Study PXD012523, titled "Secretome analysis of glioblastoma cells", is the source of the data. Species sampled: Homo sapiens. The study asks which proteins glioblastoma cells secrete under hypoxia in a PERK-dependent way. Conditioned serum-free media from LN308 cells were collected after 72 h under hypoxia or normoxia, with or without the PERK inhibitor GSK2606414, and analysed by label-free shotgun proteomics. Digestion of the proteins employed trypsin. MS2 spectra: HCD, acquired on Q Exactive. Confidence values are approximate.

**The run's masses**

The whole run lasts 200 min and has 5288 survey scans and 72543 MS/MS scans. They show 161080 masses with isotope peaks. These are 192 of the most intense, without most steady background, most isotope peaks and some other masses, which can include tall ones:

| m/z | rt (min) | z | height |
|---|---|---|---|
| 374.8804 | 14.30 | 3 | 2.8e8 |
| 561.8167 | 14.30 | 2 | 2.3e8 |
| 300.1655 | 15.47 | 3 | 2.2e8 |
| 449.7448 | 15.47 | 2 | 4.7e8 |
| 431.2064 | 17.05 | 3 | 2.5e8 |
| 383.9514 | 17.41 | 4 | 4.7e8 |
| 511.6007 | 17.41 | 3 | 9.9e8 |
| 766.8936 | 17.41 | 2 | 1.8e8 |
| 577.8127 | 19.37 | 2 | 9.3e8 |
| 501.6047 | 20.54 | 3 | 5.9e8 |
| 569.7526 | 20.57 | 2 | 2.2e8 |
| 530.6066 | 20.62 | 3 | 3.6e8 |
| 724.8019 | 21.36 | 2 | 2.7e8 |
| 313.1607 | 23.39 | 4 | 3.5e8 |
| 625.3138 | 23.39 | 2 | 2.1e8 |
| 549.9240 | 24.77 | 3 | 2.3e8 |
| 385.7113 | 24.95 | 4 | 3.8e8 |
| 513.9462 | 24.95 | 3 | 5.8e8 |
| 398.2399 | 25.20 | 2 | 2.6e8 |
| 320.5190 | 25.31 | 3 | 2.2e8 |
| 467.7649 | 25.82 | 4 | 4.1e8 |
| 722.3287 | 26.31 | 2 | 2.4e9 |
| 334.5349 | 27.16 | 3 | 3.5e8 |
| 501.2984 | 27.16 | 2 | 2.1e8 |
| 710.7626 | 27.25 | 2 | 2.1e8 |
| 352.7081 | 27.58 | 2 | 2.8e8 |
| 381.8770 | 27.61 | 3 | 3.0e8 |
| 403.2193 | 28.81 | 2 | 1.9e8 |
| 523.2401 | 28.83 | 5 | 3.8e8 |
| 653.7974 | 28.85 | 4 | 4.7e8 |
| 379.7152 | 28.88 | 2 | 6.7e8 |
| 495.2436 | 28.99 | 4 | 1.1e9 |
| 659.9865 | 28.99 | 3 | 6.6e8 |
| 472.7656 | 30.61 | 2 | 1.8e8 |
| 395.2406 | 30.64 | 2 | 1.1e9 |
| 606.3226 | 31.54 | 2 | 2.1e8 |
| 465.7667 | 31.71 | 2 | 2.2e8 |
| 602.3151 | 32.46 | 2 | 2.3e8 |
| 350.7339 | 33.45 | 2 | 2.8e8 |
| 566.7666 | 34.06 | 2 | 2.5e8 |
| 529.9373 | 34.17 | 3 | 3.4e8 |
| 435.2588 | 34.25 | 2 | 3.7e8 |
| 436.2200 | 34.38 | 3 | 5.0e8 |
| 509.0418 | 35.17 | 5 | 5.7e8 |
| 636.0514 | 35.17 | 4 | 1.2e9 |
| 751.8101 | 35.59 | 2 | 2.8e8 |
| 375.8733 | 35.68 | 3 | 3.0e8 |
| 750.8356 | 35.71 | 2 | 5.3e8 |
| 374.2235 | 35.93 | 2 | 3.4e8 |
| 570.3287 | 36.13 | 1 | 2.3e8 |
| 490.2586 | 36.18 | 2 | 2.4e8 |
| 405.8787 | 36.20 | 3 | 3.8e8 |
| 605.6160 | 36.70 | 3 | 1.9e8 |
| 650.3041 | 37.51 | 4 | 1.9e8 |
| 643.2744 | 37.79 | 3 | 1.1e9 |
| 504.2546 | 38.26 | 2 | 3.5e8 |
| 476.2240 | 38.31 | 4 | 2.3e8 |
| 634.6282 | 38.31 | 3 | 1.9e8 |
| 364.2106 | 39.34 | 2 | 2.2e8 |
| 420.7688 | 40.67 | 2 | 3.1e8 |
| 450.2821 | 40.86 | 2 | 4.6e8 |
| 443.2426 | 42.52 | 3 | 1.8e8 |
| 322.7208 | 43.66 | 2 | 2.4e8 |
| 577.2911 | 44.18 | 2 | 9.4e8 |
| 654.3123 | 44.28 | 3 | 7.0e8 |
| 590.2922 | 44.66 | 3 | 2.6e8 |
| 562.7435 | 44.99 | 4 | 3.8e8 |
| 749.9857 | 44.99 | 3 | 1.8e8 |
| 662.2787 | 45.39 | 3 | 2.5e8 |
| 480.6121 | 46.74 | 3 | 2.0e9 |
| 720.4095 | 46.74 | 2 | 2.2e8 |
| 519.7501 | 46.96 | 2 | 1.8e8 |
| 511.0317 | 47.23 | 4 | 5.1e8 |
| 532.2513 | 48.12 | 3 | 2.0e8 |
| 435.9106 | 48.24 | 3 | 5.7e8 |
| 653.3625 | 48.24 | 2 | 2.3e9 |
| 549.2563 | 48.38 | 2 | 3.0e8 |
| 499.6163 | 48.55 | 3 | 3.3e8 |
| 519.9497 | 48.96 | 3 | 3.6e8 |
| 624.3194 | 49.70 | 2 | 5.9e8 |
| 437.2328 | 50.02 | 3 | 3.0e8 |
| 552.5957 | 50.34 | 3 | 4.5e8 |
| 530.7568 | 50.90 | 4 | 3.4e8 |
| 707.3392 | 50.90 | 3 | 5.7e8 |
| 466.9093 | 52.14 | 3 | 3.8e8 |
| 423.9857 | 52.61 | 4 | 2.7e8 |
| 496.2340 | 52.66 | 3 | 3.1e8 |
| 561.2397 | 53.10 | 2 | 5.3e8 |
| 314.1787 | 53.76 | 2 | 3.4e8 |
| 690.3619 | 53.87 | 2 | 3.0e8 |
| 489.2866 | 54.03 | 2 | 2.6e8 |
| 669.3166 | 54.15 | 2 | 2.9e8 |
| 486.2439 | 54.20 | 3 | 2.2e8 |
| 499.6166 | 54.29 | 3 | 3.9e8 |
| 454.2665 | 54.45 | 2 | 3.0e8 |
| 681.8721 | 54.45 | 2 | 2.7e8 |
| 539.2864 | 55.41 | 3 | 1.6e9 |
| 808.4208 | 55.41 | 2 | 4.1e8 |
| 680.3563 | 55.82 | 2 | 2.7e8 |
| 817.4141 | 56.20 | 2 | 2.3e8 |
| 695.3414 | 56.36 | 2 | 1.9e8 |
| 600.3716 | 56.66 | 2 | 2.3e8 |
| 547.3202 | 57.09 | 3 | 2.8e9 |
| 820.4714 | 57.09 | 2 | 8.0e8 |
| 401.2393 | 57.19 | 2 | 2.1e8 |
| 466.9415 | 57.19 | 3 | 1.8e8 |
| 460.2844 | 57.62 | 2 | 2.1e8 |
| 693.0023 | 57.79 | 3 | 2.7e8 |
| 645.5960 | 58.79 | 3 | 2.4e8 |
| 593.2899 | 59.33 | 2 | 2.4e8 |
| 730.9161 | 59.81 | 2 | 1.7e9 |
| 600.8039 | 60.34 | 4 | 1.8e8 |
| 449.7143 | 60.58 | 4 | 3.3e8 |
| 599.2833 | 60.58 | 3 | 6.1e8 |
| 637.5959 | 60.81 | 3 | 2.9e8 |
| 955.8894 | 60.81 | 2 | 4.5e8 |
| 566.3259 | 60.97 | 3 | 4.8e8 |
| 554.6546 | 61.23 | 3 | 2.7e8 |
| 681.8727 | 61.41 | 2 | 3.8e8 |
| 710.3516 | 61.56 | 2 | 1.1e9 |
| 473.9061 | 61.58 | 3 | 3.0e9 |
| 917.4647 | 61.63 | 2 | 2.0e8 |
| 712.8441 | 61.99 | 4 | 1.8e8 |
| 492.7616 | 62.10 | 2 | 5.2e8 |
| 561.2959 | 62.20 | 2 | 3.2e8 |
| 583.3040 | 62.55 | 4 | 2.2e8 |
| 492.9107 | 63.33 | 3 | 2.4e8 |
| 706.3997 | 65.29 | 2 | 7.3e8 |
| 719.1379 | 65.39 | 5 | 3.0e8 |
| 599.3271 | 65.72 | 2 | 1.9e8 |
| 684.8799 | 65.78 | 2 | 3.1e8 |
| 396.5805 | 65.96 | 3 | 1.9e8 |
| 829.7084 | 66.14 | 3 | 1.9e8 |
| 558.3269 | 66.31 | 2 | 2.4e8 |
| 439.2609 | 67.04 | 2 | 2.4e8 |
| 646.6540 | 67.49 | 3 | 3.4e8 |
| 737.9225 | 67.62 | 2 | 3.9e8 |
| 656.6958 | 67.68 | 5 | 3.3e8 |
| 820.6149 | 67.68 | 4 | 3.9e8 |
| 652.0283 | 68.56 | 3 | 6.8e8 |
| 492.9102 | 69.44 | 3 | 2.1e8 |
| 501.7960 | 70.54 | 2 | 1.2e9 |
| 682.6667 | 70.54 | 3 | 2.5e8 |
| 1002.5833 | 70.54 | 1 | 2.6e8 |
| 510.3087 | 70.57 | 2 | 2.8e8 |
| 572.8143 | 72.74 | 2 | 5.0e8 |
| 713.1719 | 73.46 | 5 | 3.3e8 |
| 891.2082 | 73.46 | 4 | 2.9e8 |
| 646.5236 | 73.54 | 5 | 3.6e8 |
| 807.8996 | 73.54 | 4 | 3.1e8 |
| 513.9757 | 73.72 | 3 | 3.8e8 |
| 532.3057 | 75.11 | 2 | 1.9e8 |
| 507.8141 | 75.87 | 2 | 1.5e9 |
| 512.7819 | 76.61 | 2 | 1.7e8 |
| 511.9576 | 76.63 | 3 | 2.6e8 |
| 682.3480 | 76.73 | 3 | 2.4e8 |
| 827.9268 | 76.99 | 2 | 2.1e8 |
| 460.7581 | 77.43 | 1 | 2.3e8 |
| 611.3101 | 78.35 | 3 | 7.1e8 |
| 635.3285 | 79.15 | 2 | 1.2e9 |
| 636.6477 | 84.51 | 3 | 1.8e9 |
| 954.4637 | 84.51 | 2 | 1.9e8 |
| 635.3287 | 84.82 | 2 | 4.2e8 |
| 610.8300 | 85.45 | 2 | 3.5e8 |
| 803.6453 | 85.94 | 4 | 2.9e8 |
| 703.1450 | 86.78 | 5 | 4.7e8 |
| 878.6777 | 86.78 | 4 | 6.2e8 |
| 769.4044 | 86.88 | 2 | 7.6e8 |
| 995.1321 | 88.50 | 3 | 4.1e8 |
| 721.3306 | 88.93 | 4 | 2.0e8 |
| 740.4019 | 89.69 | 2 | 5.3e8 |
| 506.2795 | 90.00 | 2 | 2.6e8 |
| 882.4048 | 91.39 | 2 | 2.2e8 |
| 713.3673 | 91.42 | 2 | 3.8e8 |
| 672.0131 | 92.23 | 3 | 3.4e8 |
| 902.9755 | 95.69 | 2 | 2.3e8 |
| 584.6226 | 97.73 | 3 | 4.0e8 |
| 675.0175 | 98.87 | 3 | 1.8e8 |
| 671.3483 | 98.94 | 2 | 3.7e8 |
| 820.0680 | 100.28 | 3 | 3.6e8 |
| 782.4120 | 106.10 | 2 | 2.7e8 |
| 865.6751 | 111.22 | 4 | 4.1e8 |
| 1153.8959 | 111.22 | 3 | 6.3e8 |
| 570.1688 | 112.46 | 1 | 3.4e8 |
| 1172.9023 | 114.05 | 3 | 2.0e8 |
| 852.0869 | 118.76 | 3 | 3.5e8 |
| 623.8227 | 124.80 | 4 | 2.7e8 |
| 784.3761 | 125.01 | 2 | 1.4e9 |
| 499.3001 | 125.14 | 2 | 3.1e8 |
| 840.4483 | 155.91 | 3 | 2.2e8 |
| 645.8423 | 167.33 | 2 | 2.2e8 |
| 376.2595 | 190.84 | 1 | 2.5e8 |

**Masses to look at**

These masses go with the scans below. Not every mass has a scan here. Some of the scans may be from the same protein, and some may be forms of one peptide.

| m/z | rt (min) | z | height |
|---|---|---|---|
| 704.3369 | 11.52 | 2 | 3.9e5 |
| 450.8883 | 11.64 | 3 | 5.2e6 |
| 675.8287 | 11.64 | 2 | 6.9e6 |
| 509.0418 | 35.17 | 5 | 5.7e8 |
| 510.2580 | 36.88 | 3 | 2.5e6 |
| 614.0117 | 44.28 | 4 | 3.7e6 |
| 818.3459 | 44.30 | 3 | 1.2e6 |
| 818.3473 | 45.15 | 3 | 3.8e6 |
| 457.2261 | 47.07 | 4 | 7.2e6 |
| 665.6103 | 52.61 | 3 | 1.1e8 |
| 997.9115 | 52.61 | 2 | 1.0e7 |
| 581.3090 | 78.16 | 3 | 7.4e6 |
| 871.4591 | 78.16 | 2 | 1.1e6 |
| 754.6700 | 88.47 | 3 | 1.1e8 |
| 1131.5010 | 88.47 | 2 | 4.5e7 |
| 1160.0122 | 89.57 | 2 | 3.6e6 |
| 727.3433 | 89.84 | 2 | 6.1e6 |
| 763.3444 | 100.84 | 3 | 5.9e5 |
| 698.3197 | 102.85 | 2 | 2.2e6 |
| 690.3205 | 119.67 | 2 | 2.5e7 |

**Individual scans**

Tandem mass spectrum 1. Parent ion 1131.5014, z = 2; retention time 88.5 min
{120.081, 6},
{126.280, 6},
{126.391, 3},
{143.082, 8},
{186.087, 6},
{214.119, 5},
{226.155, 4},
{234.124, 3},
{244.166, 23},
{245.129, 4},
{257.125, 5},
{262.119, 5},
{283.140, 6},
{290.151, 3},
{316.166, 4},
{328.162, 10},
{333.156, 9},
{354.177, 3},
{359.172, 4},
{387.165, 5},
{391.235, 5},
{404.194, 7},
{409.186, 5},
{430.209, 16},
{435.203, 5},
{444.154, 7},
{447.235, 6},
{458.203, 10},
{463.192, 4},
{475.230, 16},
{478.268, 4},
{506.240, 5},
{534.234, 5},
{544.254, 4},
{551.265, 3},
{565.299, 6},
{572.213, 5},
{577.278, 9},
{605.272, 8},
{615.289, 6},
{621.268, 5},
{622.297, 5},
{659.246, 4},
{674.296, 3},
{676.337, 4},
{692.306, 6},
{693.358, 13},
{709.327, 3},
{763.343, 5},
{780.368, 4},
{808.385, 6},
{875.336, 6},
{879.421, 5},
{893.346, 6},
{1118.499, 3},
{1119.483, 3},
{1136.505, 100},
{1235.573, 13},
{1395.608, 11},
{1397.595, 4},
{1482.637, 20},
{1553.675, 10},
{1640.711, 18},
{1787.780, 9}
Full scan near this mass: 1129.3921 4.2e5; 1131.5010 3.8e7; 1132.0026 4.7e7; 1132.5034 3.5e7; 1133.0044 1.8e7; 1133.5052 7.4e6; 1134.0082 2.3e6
ID: AAANFFSASC(cam)VPC(cam)ADQSSFPK
Posterior probability: 99%
Protein: Serotransferrin (TF, Q29443, Bos taurus), a common contaminant
What each peak is:
y2	244.166
y3	391.235
y4	478.268
y5	565.299
y6	693.358
y7	808.385
y8	879.421
y10	1136.505
y11	1235.573
y12	1395.608
y13	1482.637
y14	1553.675
y15	1640.711
y16	1787.780
b2	143.082
b3	214.119
b4	328.162
b5	475.230
b6	622.297
b7	709.327
b8	780.368
y2-H2O	226.155
y6-NH3	676.337
y10-H2O	1118.499
y10-NH3	1119.483
b5-NH3	458.203
b6-NH3	605.272
b7-NH3	692.306
b8-NH3	763.343
a5	447.235
int(AN)	186.087
int(NF-CO)	234.124
int(FP)	245.129
int(AAN)	257.125
int(NF)	262.119
int(ANF)	333.156
int(AANF)	404.194
int(NFF)	409.186
int(PC(cam)AD)	444.154
int(PC(cam)ADQ)	572.213
int(PC(cam)ADQS)	659.246
F immonium	120.081

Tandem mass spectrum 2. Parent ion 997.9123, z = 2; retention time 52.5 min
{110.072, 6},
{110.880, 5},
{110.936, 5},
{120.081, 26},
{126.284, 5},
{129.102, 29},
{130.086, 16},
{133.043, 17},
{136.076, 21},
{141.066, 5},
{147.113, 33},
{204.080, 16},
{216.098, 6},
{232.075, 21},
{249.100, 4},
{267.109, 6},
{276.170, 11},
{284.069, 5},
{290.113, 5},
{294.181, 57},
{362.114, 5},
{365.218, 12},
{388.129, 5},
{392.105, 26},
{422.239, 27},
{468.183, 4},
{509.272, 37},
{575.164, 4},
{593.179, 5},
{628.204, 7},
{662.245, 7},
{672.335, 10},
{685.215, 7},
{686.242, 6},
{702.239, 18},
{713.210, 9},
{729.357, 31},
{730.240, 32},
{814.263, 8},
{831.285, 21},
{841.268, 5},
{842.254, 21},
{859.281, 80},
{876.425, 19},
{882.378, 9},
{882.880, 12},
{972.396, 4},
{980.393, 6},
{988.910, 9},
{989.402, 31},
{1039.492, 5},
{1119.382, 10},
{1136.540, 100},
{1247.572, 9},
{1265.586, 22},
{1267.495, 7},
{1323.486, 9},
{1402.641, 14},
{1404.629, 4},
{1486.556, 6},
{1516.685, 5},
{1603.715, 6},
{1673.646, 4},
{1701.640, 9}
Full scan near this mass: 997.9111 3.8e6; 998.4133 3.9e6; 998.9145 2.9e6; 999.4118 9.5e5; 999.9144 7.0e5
ID: C(cam)AC(cam)SNHEPYFGYSGAFK
Posterior probability: 99%
Protein: Serotransferrin (TF, Q29443, Bos taurus), a common contaminant
What each peak is:
y1	147.113
y2	294.181
y3	365.218
y4	422.239
y5	509.272
y6	672.335
y7	729.357
y8	876.425
y9	1039.492
y10	1136.540
y11	1265.586
y12	1402.641
y13	1516.685
y14	1603.715
y15^2+	882.378
b2	232.075
b3	392.105
b5	593.179
b6	730.240
b7	859.281
b11	1323.486
b11^2+	662.245
b12	1486.556
b15	1701.640
y1-H2O	129.102
y1-NH3	130.086
y2-H2O	276.170
y11-H2O	1247.572
b5-H2O	575.164
b6-NH3	713.210
b7-H2O	841.268
b7-NH3	842.254
a1	133.043
a2	204.080
a7	831.285
a15	1673.646
precursor-H2O^2+	988.910
precursor-NH3^2+	989.402
int(SGA)	216.098
int(HE-H2O)	249.100
int(HE)	267.109
int(C(cam)SN)	362.114
int(SNHE)	468.183
H immonium	110.072
F immonium	120.081
Y immonium	136.076
y15^2+ isotope	882.880

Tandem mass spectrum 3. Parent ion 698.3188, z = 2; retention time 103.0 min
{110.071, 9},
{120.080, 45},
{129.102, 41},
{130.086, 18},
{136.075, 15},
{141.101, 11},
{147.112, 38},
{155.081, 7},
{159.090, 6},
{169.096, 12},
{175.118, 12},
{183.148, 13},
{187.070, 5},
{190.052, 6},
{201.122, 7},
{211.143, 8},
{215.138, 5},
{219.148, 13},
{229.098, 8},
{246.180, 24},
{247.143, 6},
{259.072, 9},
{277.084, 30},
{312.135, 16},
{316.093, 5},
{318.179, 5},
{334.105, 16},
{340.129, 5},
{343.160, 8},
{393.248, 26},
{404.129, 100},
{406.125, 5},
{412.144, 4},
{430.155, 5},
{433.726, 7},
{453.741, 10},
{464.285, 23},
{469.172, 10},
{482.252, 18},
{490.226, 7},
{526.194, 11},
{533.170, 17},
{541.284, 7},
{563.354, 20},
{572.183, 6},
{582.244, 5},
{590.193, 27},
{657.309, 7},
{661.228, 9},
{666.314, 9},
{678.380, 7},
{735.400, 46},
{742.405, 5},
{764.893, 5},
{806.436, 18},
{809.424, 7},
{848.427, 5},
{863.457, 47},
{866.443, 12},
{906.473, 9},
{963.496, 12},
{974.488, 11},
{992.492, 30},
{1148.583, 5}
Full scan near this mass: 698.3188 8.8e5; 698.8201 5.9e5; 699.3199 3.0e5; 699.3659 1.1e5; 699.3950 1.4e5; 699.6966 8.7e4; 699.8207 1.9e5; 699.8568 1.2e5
ID: C(pyrocam)LM(ox)EGAGDVAFVK
Posterior probability: 75%
Protein: Serotransferrin (TF, Q29443, Bos taurus), a common contaminant, if the peptide is right
What each peak is:
y1	147.112
y2	246.180
y3	393.248
y4	464.285
y5	563.354
y6	678.380
y7	735.400
y8	806.436
y9	863.457
y10	992.492
b3	404.129
b4	533.170
b5	590.193
b6	661.228
y1-H2O	129.102
y1-NH3	130.086
y10-H2O	974.488
b3-CH4SO	340.129
b4-CH4SO	469.172
b5-CH4SO	526.194
b5-H2O	572.183
a2	229.098
precursor-CH4SO^2+	666.314
int(EG)	187.070
int(FV-CO)	219.148
int(FV)	247.143
int(M(ox)E-H2O)	259.072
int(M(ox)E)	277.084
int(M(ox)EG-H2O)	316.093
int(VAF)	318.179
int(M(ox)EG)	334.105
int(AGDV)	343.160
F immonium	120.080

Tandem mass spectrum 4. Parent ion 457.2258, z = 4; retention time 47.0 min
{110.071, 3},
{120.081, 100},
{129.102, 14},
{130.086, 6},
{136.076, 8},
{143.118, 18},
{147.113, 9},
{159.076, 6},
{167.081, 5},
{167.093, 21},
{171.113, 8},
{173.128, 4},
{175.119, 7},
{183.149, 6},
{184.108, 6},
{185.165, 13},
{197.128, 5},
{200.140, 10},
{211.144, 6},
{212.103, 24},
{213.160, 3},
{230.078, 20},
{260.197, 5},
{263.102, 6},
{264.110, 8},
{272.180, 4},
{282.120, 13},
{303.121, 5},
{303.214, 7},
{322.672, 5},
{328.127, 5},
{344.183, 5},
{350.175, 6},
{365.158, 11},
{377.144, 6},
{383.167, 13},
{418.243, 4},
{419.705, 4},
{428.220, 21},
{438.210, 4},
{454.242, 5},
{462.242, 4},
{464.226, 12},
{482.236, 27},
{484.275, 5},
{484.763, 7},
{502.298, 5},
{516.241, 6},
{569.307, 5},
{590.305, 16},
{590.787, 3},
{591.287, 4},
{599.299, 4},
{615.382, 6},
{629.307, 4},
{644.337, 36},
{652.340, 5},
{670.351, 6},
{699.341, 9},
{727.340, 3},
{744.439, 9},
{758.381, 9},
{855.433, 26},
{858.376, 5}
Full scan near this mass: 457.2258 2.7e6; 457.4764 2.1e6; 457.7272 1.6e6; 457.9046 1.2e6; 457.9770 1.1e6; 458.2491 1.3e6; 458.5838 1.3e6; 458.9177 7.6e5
ID: (cam)-HSTVFDNLPNPEDRK
Posterior probability: 40%
Could also be: H(cam)STVFDNLPNPEDRK (confidence 30%)
The site of the modification is ambiguous.
Protein: Serotransferrin (TF, Q29443, Bos taurus), a common contaminant, if the peptide is right
What each peak is (top candidate):
y1	147.113
y2	303.214
y3	418.243
y5	644.337
y5^2+	322.672
y6	758.381
y7	855.433
y7^2+	428.220
y8^2+	484.763
y10^2+	599.299
b2	282.120
b3	383.167
b4	482.236
b5	629.307
b7	858.376
y1-H2O	129.102
y1-NH3	130.086
y7-NH3^2+	419.705
y10-NH3^2+	590.787
b2-H2O	264.110
b3-H2O	365.158
b4-H2O	464.226
a1	167.093
a4	454.242
int(LP-CO)	183.149
int(PN-CO)	184.108
int(LP)	211.144
int(PN)	212.103
int(DN)	230.078
int(FD)	263.102
int(FDN)	377.144
H immonium	110.071
F immonium	120.081
y10-NH3^2+ isotope	591.287

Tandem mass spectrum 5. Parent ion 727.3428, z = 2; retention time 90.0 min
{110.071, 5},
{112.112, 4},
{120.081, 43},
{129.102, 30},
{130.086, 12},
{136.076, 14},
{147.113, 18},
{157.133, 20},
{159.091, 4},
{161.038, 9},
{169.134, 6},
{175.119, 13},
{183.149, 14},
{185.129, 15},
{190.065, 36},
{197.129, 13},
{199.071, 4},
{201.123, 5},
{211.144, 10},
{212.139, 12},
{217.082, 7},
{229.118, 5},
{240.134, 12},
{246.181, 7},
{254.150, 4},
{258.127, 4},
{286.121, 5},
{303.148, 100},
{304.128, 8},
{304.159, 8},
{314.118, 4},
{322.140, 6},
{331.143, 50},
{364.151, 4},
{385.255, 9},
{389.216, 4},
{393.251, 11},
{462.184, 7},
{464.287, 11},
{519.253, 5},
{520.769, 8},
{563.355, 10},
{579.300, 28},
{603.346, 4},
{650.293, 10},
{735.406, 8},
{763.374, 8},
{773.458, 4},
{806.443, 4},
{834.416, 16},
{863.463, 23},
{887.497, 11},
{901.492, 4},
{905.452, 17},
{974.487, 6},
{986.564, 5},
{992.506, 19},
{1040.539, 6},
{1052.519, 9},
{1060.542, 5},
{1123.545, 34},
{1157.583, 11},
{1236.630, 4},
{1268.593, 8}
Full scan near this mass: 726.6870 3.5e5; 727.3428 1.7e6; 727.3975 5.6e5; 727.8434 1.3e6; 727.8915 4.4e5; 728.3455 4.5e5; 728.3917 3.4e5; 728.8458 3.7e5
ID: (cam)-C(cam)LMEGAGDVAFVK
Posterior probability: 65%
Protein: Serotransferrin (TF, Q29443, Bos taurus), a common contaminant, if the peptide is right
What each peak is:
y1	147.113
y2	246.181
y3	393.251
y4	464.287
y5	563.355
y7	735.406
y8	806.443
y9	863.463
y10	992.506
y11	1123.545
y12	1236.630
b2	331.143
b3	462.184
y1-H2O	129.102
y1-NH3	130.086
y10-H2O	974.487
a1	190.065
a2	303.148
F immonium	120.081

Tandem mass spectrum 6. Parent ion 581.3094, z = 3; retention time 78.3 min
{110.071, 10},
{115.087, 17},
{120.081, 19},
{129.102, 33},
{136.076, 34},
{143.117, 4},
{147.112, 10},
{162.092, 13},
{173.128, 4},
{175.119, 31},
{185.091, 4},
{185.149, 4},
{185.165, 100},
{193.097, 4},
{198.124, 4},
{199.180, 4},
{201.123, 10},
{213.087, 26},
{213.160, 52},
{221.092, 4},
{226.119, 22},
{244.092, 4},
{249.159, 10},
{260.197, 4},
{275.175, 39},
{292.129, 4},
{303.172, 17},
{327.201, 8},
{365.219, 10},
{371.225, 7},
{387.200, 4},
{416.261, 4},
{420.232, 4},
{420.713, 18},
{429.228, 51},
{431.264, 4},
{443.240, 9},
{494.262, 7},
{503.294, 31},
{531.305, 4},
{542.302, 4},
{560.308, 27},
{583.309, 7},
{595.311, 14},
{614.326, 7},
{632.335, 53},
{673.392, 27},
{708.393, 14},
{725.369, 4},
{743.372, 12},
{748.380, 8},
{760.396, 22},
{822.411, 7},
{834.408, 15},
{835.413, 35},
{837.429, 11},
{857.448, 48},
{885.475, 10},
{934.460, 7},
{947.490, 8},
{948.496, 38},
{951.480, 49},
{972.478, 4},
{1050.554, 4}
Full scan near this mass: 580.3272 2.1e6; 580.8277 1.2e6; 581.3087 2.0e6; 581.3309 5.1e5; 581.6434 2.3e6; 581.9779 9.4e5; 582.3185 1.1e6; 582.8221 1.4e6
ID: (+26)-LYKELPDPQESIQR
Posterior probability: 85%
Protein: Serotransferrin (TF, Q29443, Bos taurus), a common contaminant
What each peak is:
y1	175.119
y3	416.261
y4	503.294
y5	632.335
y6	760.396
y7	857.448
y7^2+	429.228
y8	972.478
b2	303.172
b3	431.264
b4	560.308
b5	673.392
b7	885.475
b7^2+	443.240
y5-H2O	614.326
y6-NH3	743.372
y7-NH3^2+	420.713
b4-H2O	542.302
a2	275.175
int(SI-CO)	173.128
int(PD-CO)	185.091
int(PQ-CO)	198.124
int(SI)	201.123
int(PD)	213.087
int(PQ)	226.119
Y immonium	136.076

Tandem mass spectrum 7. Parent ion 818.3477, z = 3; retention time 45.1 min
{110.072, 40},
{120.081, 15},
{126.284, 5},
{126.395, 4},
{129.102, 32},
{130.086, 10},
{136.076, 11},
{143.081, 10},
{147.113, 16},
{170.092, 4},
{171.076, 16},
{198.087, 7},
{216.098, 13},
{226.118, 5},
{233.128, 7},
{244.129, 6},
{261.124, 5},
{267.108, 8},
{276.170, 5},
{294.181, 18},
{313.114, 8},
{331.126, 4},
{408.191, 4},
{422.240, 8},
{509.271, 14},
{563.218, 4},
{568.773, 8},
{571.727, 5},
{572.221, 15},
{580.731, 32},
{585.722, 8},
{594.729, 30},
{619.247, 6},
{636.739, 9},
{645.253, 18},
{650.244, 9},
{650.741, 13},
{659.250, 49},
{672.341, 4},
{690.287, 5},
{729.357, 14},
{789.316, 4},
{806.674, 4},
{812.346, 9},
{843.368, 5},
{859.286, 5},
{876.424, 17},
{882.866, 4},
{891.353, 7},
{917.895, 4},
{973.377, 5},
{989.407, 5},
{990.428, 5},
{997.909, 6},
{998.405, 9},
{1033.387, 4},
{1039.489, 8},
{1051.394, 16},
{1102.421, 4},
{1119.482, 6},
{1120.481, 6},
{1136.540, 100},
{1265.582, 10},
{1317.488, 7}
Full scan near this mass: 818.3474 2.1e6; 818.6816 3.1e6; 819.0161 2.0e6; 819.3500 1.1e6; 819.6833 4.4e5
Compared with scan 2, this peptide measures about 458.21 Da heavier. The peaks in common include that scan's y4, y5, y6, y7, y8, y9, y10 and y11. Shifted by that mass, divided by the ion's charge: scan 2's b2 to 690.287 (b6 here), b5 to 1051.394 (b9 here), b7 to 1317.488 (b11 here), b11^2+ to 891.353 (b15^2+ here).
ID: (cam)-GTDKC(cam)AC(cam)SNHEPYFGYSGAFK
Posterior probability: 70%
Protein: Serotransferrin (TF, Q29443, Bos taurus), a common contaminant, if the peptide is right
What each peak is:
y1	147.113
y2	294.181
y4	422.240
y5	509.271
y6	672.341
y7	729.357
y8	876.424
y9	1039.489
y10	1136.540
y10^2+	568.773
y11	1265.582
y16^2+	917.895
y17^2+	997.909
y19^2+	1119.482
b2	216.098
b3	331.126
b5	619.247
b6	690.287
b9	1051.394
b10^2+	594.729
b11	1317.488
b11^2+	659.250
b15^2+	891.353
y1-H2O	129.102
y1-NH3	130.086
y2-H2O	276.170
y17-NH3^2+	989.407
b2-H2O	198.087
b3-H2O	313.114
b9-H2O	1033.387
b10-H2O^2+	585.722
b11-H2O^2+	650.244
b11-NH3^2+	650.741
precursor-H2O^3+	812.346
int(PY-CO)	233.128
int(DK)	244.129
int(PY)	261.124
int(HE)	267.108
int(PYF)	408.191
H immonium	110.072
F immonium	120.081
Y immonium	136.076
y17^2+ isotope	998.405

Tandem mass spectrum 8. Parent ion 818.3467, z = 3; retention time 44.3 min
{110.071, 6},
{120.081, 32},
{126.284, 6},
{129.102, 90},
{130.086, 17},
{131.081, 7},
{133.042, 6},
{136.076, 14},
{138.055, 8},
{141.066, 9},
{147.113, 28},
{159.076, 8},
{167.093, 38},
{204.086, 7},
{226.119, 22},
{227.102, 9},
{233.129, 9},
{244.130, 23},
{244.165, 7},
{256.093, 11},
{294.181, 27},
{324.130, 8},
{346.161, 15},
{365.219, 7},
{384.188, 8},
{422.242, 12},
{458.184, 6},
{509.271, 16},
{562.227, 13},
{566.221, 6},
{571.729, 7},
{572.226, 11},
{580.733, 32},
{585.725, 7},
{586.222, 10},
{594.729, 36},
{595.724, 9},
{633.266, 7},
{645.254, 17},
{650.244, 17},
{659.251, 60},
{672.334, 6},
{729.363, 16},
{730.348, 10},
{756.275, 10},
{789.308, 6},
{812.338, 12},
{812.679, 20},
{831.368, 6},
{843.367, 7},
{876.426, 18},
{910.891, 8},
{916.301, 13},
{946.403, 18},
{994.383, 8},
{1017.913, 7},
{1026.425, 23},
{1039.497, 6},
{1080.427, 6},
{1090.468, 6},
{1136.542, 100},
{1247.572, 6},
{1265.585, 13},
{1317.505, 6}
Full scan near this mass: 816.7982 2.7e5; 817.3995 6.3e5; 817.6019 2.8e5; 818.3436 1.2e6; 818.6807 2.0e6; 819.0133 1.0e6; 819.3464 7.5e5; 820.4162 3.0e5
Compared with scan 2, this peptide measures about 458.21 Da heavier. The peaks in common include scan 2's y4, y5, y6, y7, y8, y9, y10 and y11. Shifted by that mass: that scan's b7 to 1317.505 (b11 here).
ID: GTDKC(cam)AC(cam)SNH(cam)EPYFGYSGAFK
Posterior probability: 90%
Protein: Serotransferrin (TF, Q29443, Bos taurus), a common contaminant
What each peak is:
y1	147.113
y2	294.181
y3	365.219
y4	422.242
y5	509.271
y6	672.334
y7	729.363
y8	876.426
y9	1039.497
y10	1136.542
y11	1265.585
y15^2+	910.891
y16^2+	946.403
y17^2+	1026.425
y18^2+	1090.468
b2	159.076
b5	562.227
b6	633.266
b9	994.383
b10^2+	594.729
b11	1317.505
b11^2+	659.251
b13^2+	789.308
b19^2+	1080.427
y1-H2O	129.102
y1-NH3	130.086
y11-H2O	1247.572
y17-NH3^2+	1017.913
b2-H2O	141.066
b3-H2O	256.093
b4-H2O	384.188
b10-H2O^2+	585.725
b10-NH3^2+	586.222
b11-H2O^2+	650.244
a2	131.081
precursor-H2O^3+	812.338
precursor-NH3^3+	812.679
int(EP)	227.102
int(DK)	244.130
int(H(cam)E)	324.130
H immonium	110.071
F immonium	120.081
C(cam) immonium	133.042
Y immonium	136.076

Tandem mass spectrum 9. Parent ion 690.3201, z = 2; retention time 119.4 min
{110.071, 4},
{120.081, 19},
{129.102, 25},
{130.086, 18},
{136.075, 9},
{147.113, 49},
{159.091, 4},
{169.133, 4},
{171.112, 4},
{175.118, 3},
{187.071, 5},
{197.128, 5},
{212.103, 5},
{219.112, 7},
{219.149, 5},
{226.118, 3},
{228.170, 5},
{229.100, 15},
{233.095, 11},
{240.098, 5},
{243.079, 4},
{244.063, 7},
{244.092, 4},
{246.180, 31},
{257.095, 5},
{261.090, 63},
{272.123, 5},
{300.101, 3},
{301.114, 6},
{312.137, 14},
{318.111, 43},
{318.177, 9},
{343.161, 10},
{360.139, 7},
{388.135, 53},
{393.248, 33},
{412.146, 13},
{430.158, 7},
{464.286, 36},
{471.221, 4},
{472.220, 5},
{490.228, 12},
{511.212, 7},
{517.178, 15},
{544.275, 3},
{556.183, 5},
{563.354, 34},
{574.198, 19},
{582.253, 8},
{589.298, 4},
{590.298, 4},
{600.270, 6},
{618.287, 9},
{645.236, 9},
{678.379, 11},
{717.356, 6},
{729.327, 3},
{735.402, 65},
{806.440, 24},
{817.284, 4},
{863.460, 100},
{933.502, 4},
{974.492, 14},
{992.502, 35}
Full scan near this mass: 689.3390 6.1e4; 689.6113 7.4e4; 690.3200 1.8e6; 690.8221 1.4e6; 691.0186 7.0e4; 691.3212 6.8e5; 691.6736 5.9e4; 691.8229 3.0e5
ID: C(pyrocam)LMEGAGDVAFVK
Posterior probability: 75%
Protein: Serotransferrin (TF, Q29443, Bos taurus), a common contaminant, if the peptide is right
What each peak is:
y1	147.113
y2	246.180
y3	393.248
y4	464.286
y5	563.354
y6	678.379
y7	735.402
y8	806.440
y9	863.460
y10	992.502
b2	257.095
b3	388.135
b4	517.178
b5	574.198
b6	645.236
b8	817.284
y1-H2O	129.102
y1-NH3	130.086
y2-H2O	228.170
y10-H2O	974.492
b5-H2O	556.183
a2	229.100
a3	360.139
int(VA)	171.112
int(EG)	187.071
int(AF)	219.112
int(ME-CO)	233.095
int(ME-H2O)	243.079
int(AGD)	244.092
int(ME)	261.090
int(GDV)	272.123
int(MEG-H2O)	300.101
int(GAGD)	301.114
int(MEG)	318.111
int(AGDV)	343.161
F immonium	120.081

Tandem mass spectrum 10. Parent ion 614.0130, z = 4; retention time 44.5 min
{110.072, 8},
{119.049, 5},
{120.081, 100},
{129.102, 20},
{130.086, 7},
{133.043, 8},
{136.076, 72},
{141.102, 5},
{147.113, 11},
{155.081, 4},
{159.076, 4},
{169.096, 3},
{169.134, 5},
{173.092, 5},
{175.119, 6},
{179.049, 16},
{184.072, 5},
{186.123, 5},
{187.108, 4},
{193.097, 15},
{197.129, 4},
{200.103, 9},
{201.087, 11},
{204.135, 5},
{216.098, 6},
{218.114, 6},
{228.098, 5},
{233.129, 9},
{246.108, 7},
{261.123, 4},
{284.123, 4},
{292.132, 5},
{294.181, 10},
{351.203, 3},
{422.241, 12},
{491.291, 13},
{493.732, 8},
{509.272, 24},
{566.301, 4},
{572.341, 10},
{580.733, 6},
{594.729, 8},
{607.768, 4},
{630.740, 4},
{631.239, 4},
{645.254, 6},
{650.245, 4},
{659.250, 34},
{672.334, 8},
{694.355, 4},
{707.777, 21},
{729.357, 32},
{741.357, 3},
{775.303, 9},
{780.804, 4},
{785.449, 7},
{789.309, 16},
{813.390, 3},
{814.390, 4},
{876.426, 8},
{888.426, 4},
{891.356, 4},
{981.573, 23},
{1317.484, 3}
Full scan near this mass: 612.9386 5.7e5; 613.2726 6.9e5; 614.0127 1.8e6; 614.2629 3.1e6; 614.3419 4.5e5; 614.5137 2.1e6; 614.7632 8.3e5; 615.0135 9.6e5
ID: (cam)-GTDKC(cam)AC(cam)SNHEPYFGYSGAFK
Posterior probability: 40%
Could also be: GTDKC(cam)AC(cam)SNH(cam)EPYFGYSGAFK (confidence 20%); GTDK(cam)C(cam)AC(cam)SNHEPYFGYSGAFK (confidence 5%)
The site of the modification is ambiguous.
Protein: Serotransferrin (TF, Q29443, Bos taurus), a common contaminant, if the peptide is right
What each peak is (top candidate):
y1	147.113
y2	294.181
y4	422.241
y5	509.272
y6	672.334
y7	729.357
y8	876.426
b2	216.098
b10^2+	594.729
b11	1317.484
b11^2+	659.250
b12^2+	707.777
b13^2+	789.309
b15^2+	891.356
y1-H2O	129.102
y1-NH3	130.086
b11-H2O^2+	650.245
int(PY-CO)	233.129
int(PY)	261.123
H immonium	110.072
F immonium	120.081
C(cam) immonium	133.043
Y immonium	136.076

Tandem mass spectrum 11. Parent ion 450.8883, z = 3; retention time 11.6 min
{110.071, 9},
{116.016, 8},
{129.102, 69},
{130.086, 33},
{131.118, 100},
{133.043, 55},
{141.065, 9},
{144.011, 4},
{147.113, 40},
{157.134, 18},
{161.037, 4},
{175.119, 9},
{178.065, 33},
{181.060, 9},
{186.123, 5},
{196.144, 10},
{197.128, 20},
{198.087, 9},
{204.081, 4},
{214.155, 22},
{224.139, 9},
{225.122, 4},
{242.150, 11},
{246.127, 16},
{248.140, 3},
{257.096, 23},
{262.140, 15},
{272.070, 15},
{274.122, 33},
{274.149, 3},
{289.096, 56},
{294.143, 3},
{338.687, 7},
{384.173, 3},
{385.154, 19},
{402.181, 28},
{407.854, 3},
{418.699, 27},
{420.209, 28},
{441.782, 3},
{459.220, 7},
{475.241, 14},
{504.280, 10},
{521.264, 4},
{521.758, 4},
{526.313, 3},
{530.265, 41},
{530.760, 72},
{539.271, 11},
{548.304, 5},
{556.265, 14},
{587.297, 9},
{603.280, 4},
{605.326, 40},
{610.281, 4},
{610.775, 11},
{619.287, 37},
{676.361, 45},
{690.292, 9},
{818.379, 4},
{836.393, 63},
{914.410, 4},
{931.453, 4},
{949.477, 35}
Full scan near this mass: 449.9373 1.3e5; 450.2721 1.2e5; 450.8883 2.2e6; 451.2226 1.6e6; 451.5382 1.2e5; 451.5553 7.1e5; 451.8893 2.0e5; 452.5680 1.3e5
ID: LC(cam)QLC(cam)AGKGTDK
Posterior probability: 99%
Protein: Serotransferrin (TF, Q29443, Bos taurus), a common contaminant
What each peak is:
y1	147.113
y2	262.140
y4	420.209
y5	548.304
y6	605.326
y7	676.361
y7^2+	338.687
y8	836.393
y8^2+	418.699
y9	949.477
y9^2+	475.241
y10^2+	539.271
y11^2+	619.287
b2	274.122
b3	402.181
b8	931.453
y1-H2O	129.102
y1-NH3	130.086
y8-H2O	818.379
y10-H2O^2+	530.265
y10-NH3^2+	530.760
y11-H2O^2+	610.281
y11-NH3^2+	610.775
b3-H2O	384.173
b3-NH3	385.154
a2	246.127
int(GK)	186.123
int(QL-CO)	214.155
int(QL)	242.150
int(C(cam)Q)	289.096
C(cam) immonium	133.043

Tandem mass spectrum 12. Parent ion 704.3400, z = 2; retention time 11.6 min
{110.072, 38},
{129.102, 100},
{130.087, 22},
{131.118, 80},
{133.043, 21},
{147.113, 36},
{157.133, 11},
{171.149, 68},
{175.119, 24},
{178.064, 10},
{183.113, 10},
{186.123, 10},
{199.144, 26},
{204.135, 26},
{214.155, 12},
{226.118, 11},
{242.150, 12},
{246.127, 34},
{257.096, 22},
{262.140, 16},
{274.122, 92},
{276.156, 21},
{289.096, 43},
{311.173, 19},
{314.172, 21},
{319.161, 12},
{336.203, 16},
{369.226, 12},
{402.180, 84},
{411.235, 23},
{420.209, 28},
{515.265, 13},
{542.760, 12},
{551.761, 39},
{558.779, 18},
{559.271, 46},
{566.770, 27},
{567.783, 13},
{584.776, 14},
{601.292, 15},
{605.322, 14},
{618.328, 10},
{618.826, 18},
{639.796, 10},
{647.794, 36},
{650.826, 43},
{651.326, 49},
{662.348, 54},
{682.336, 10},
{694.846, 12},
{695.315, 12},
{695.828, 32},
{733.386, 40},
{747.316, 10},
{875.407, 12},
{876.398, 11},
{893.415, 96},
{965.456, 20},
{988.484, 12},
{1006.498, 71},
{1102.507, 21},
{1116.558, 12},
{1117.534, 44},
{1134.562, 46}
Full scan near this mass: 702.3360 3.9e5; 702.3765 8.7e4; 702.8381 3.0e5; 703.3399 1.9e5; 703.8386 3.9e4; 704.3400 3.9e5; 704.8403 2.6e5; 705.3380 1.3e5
Compared with scan 11, the neutral mass is about 57.02 Da heavier. The peaks in common include scan 11's b2, b3, y1, y2 and y4. Shifted by that mass: that scan's y5 to 605.322, y6 to 662.348, y7 to 733.386, y8 to 893.415, y9 to 1006.498.
ID: LC(cam)QLC(cam)AGK(cam)GTDK
Posterior probability: 70%
Protein: Serotransferrin (TF, Q29443, Bos taurus), a common contaminant, if the peptide is right
What each peak is:
y1	147.113
y2	262.140
y4	420.209
y5	605.322
y6	662.348
y7	733.386
y8	893.415
y9	1006.498
y10	1134.562
y10^2+	567.783
y11^2+	647.794
b2	274.122
b3	402.180
b4	515.265
y1-H2O	129.102
y1-NH3	130.087
y8-H2O	875.407
y10-NH3	1117.534
y10-H2O^2+	558.779
y10-NH3^2+	559.271
a2	246.127
precursor-NH3^2+	695.828
int(QL-CO)	214.155
int(QL)	242.150
int(C(cam)Q)	289.096
C(cam) immonium	133.043

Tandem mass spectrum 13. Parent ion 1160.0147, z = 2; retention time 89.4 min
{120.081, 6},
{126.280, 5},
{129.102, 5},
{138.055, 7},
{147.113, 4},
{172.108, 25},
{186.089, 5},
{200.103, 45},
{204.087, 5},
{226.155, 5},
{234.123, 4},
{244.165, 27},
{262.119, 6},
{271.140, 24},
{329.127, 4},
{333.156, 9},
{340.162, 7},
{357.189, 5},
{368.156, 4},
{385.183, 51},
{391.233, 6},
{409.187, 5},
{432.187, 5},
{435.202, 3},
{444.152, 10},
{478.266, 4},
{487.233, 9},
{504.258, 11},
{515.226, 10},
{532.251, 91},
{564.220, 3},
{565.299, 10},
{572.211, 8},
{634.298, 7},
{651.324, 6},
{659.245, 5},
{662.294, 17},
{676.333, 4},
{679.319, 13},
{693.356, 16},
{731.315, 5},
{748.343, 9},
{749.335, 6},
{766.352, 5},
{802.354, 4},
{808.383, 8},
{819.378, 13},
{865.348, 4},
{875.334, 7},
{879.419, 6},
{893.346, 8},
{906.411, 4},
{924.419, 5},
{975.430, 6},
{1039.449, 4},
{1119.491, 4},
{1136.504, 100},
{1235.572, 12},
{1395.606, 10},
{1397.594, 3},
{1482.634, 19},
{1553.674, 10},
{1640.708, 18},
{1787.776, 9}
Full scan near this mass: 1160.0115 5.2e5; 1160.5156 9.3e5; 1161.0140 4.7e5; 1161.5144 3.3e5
Relative to scan 1, this peptide measures about 57.03 Da heavier. Shared peaks include that scan's y8, y10, y11, y12, y13, y14, y15 and y16. Shifted by that mass: that scan's b2 to 200.103, b3 to 271.140, b4 to 385.183, b5 to 532.251, b6 to 679.319.
ID: (cam)-AAANFFSASC(cam)VPC(cam)ADQSSFPK
Posterior probability: 70%
Protein: Serotransferrin (TF, Q29443, Bos taurus), a common contaminant, if the peptide is right
What each peak is:
y1	147.113
y2	244.165
y3	391.233
y4	478.266
y5	565.299
y6	693.356
y7	808.383
y8	879.419
y9	1039.449
y10	1136.504
y11	1235.572
y12	1395.606
y13	1482.634
y14	1553.674
y15	1640.708
y16	1787.776
b2	200.103
b3	271.140
b4	385.183
b5	532.251
b6	679.319
b7	766.352
b9	924.419
y1-H2O	129.102
y2-H2O	226.155
y6-NH3	676.333
b4-NH3	368.156
b5-NH3	515.226
b6-NH3	662.294
b7-H2O	748.343
b8-H2O	819.378
b9-H2O	906.411
a2	172.108
a4	357.189
a5	504.258
a6	651.324
int(AN)	186.089
int(NF-CO)	234.123
int(NF)	262.119
int(PC(cam)A)	329.127
int(ANF)	333.156
int(NFF)	409.187
int(PC(cam)AD)	444.152
int(PC(cam)ADQ)	572.211
int(PC(cam)ADQS)	659.245
F immonium	120.081

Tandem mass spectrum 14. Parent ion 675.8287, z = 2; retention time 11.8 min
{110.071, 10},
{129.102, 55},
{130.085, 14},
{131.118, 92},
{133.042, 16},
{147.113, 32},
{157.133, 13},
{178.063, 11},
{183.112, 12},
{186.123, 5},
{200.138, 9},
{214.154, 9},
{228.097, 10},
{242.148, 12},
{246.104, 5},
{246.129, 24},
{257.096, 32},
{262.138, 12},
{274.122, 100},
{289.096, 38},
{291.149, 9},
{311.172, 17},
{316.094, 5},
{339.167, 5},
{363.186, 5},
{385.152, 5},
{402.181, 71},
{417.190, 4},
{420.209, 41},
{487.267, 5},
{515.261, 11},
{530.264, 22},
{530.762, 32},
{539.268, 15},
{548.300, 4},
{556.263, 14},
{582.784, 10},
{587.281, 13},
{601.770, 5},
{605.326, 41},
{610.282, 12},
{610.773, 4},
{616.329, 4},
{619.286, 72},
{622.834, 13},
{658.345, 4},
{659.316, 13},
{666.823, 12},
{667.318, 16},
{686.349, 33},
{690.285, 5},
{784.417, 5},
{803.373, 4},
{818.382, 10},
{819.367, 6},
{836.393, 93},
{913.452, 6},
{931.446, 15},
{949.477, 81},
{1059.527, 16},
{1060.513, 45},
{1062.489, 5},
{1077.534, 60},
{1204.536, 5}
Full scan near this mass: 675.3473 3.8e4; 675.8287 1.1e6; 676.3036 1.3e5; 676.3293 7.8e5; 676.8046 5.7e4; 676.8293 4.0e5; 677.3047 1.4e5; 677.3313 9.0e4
Same neutral mass as scan 11, at another charge and at about the same time. Shared peaks include that scan's y2, y4, y5, y6, y8, y9, y10^2+ and y11^2+.
ID: LC(cam)QLC(cam)AGKGTDK
Posterior probability: 99%
Protein: Serotransferrin (TF, Q29443, Bos taurus), a common contaminant
What each peak is:
y1	147.113
y2	262.138
y3	363.186
y4	420.209
y5	548.300
y6	605.326
y8	836.393
y9	949.477
y10	1077.534
y10^2+	539.268
y11^2+	619.286
b2	274.122
b3	402.181
b4	515.261
b8	931.446
b11	1204.536
y1-H2O	129.102
y1-NH3	130.085
y7-H2O	658.345
y8-H2O	818.382
y8-NH3	819.367
y10-H2O	1059.527
y10-NH3	1060.513
y10-H2O^2+	530.264
y10-NH3^2+	530.762
y11-H2O^2+	610.282
y11-NH3^2+	610.773
b3-NH3	385.152
a2	246.129
a4	487.267
precursor-H2O^2+	666.823
precursor-NH3^2+	667.318
int(GK)	186.123
int(QL-CO)	214.154
int(QL)	242.148
int(C(cam)Q)	289.096
int(C(cam)AGK)	417.190
C(cam) immonium	133.042

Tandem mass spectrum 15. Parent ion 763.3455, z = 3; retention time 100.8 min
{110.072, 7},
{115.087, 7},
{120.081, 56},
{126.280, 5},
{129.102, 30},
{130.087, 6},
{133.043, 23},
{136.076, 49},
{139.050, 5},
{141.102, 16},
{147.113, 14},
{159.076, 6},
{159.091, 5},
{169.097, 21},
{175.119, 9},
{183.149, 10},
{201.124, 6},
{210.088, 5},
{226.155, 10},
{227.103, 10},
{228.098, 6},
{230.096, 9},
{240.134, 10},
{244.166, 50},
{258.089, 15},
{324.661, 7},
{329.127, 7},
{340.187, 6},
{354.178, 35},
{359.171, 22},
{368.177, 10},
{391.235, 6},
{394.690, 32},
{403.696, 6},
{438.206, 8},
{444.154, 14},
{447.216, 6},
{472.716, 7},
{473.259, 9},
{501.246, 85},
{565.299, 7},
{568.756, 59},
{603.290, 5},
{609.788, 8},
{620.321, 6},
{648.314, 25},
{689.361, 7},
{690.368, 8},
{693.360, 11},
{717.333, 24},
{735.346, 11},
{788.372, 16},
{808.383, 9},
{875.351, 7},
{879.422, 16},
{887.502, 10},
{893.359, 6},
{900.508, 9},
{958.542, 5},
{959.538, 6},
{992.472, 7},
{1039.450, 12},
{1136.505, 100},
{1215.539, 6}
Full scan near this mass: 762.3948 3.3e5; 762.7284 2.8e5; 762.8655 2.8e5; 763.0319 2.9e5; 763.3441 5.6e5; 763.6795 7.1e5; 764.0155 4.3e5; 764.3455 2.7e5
Compared with scan 1, this peptide measures about 26.03 Da heavier. Shared peaks include scan 1's y2, y3, y5, y6, y7, y8 and y10. Moved by the same mass: scan 1's b5 to 501.246, b6 to 648.314, b7 to 735.346.
ID: (+26)-AAANFFSASC(cam)VPC(cam)ADQSSFPK
Posterior probability: 90%
Protein: Serotransferrin (TF, Q29443, Bos taurus), a common contaminant
What each peak is:
y1	147.113
y2	244.166
y3	391.235
y5	565.299
y6	693.360
y7	808.383
y8	879.422
y9	1039.450
y10	1136.505
y10^2+	568.756
b2	169.097
b3	240.134
b4	354.178
b5	501.246
b6	648.314
b7	735.346
y1-H2O	129.102
y1-NH3	130.087
y2-H2O	226.155
b7-H2O	717.333
b8-H2O	788.372
a2	141.102
a6	620.321
int(SA)	159.076
int(PC(cam)-CO)	230.096
int(PC(cam))	258.089
int(PC(cam)A)	329.127
int(PC(cam)AD)	444.154
F immonium	120.081
C(cam) immonium	133.043

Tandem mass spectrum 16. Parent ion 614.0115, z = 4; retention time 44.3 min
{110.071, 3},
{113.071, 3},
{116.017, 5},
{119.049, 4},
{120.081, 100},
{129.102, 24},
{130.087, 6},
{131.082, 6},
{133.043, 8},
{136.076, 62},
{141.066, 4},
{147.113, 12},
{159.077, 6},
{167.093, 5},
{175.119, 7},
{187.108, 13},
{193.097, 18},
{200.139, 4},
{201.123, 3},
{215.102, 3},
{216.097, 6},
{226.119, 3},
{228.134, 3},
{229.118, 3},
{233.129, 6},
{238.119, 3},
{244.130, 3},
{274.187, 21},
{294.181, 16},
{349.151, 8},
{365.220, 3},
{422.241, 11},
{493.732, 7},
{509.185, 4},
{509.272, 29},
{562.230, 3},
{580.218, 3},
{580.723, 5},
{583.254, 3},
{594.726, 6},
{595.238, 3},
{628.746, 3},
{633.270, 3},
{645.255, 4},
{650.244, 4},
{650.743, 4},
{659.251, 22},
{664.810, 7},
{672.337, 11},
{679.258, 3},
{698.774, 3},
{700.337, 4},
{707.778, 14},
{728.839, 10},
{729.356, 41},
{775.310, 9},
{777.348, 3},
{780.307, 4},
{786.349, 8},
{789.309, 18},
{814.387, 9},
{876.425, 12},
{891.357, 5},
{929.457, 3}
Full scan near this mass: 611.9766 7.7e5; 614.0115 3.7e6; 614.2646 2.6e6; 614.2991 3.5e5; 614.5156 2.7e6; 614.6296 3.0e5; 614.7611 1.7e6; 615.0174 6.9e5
Same neutral mass as scan 8, in a different charge state and at about the same time. The peaks in common include that scan's y1, y2, y3, y4, y5, y6, y7 and y8.
ID: GTDKC(cam)AC(cam)SNH(cam)EPYFGYSGAFK
Posterior probability: 70%
Protein: Serotransferrin (TF, Q29443, Bos taurus), a common contaminant, if the peptide is right
What each peak is:
y1	147.113
y2	294.181
y3	365.220
y4	422.241
y5	509.272
y6	672.337
y7	729.356
y8	876.425
b2	159.077
b5	562.230
b6	633.270
b10^2+	594.726
b11^2+	659.251
b12^2+	707.778
b13^2+	789.309
b15^2+	891.357
y1-H2O	129.102
y1-NH3	130.087
b2-H2O	141.066
b11-H2O^2+	650.244
b11-NH3^2+	650.743
b12-H2O^2+	698.774
b13-H2O^2+	780.307
a2	131.082
int(SGA)	216.097
int(DK)	244.130
H immonium	110.071
F immonium	120.081
C(cam) immonium	133.043
Y immonium	136.076

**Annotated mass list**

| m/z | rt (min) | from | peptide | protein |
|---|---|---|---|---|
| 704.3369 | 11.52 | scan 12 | LC(cam)QLC(cam)AGK(cam)GTDK (uncertain) | TF of Bos taurus, a contaminant, if the peptide is right |
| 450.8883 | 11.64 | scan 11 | LC(cam)QLC(cam)AGKGTDK | TF of Bos taurus, a contaminant |
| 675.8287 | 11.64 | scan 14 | LC(cam)QLC(cam)AGKGTDK | TF of Bos taurus, a contaminant |
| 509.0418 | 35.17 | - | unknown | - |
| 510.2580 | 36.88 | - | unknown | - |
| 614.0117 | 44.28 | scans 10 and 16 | GTDKC(cam)AC(cam)SNH(cam)EPYFGYSGAFK (uncertain) | TF of Bos taurus, a contaminant, if the peptide is right |
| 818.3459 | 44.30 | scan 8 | GTDKC(cam)AC(cam)SNH(cam)EPYFGYSGAFK | TF of Bos taurus, a contaminant |
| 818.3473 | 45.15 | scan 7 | (cam)-GTDKC(cam)AC(cam)SNHEPYFGYSGAFK (uncertain) | TF of Bos taurus, a contaminant, if the peptide is right |
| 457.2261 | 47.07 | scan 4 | (cam)-HSTVFDNLPNPEDRK (only a guess) | TF of Bos taurus, a contaminant, if the peptide is right |
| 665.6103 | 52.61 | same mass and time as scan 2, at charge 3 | C(cam)AC(cam)SNHEPYFGYSGAFK | TF of Bos taurus, a contaminant |
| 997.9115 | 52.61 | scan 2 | C(cam)AC(cam)SNHEPYFGYSGAFK | TF of Bos taurus, a contaminant |
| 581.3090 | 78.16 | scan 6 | (+26)-LYKELPDPQESIQR | TF of Bos taurus, a contaminant |
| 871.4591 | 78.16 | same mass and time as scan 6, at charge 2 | (+26)-LYKELPDPQESIQR | TF of Bos taurus, a contaminant |
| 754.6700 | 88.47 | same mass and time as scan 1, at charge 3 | AAANFFSASC(cam)VPC(cam)ADQSSFPK | TF of Bos taurus, a contaminant |
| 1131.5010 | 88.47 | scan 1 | AAANFFSASC(cam)VPC(cam)ADQSSFPK | TF of Bos taurus, a contaminant |
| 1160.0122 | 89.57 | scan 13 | (cam)-AAANFFSASC(cam)VPC(cam)ADQSSFPK (uncertain) | TF of Bos taurus, a contaminant, if the peptide is right |
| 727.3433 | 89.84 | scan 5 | (cam)-C(cam)LMEGAGDVAFVK (uncertain) | TF of Bos taurus, a contaminant, if the peptide is right |
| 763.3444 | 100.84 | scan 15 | (+26)-AAANFFSASC(cam)VPC(cam)ADQSSFPK | TF of Bos taurus, a contaminant |
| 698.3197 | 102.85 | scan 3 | C(pyrocam)LM(ox)EGAGDVAFVK (uncertain) | TF of Bos taurus, a contaminant, if the peptide is right |
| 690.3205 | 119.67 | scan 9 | C(pyrocam)LMEGAGDVAFVK (uncertain) | TF of Bos taurus, a contaminant, if the peptide is right |

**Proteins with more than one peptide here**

- Scans 1, 2, 6, 8, 11, 14 and 15: 5 peptides of Serotransferrin (TF, Q29443, Bos taurus), a common contaminant. These scans cover residues 153-216 of its 704 residues. Scans 3, 4, 5, 7, 9, 10, 12, 13 and 16 may belong here too.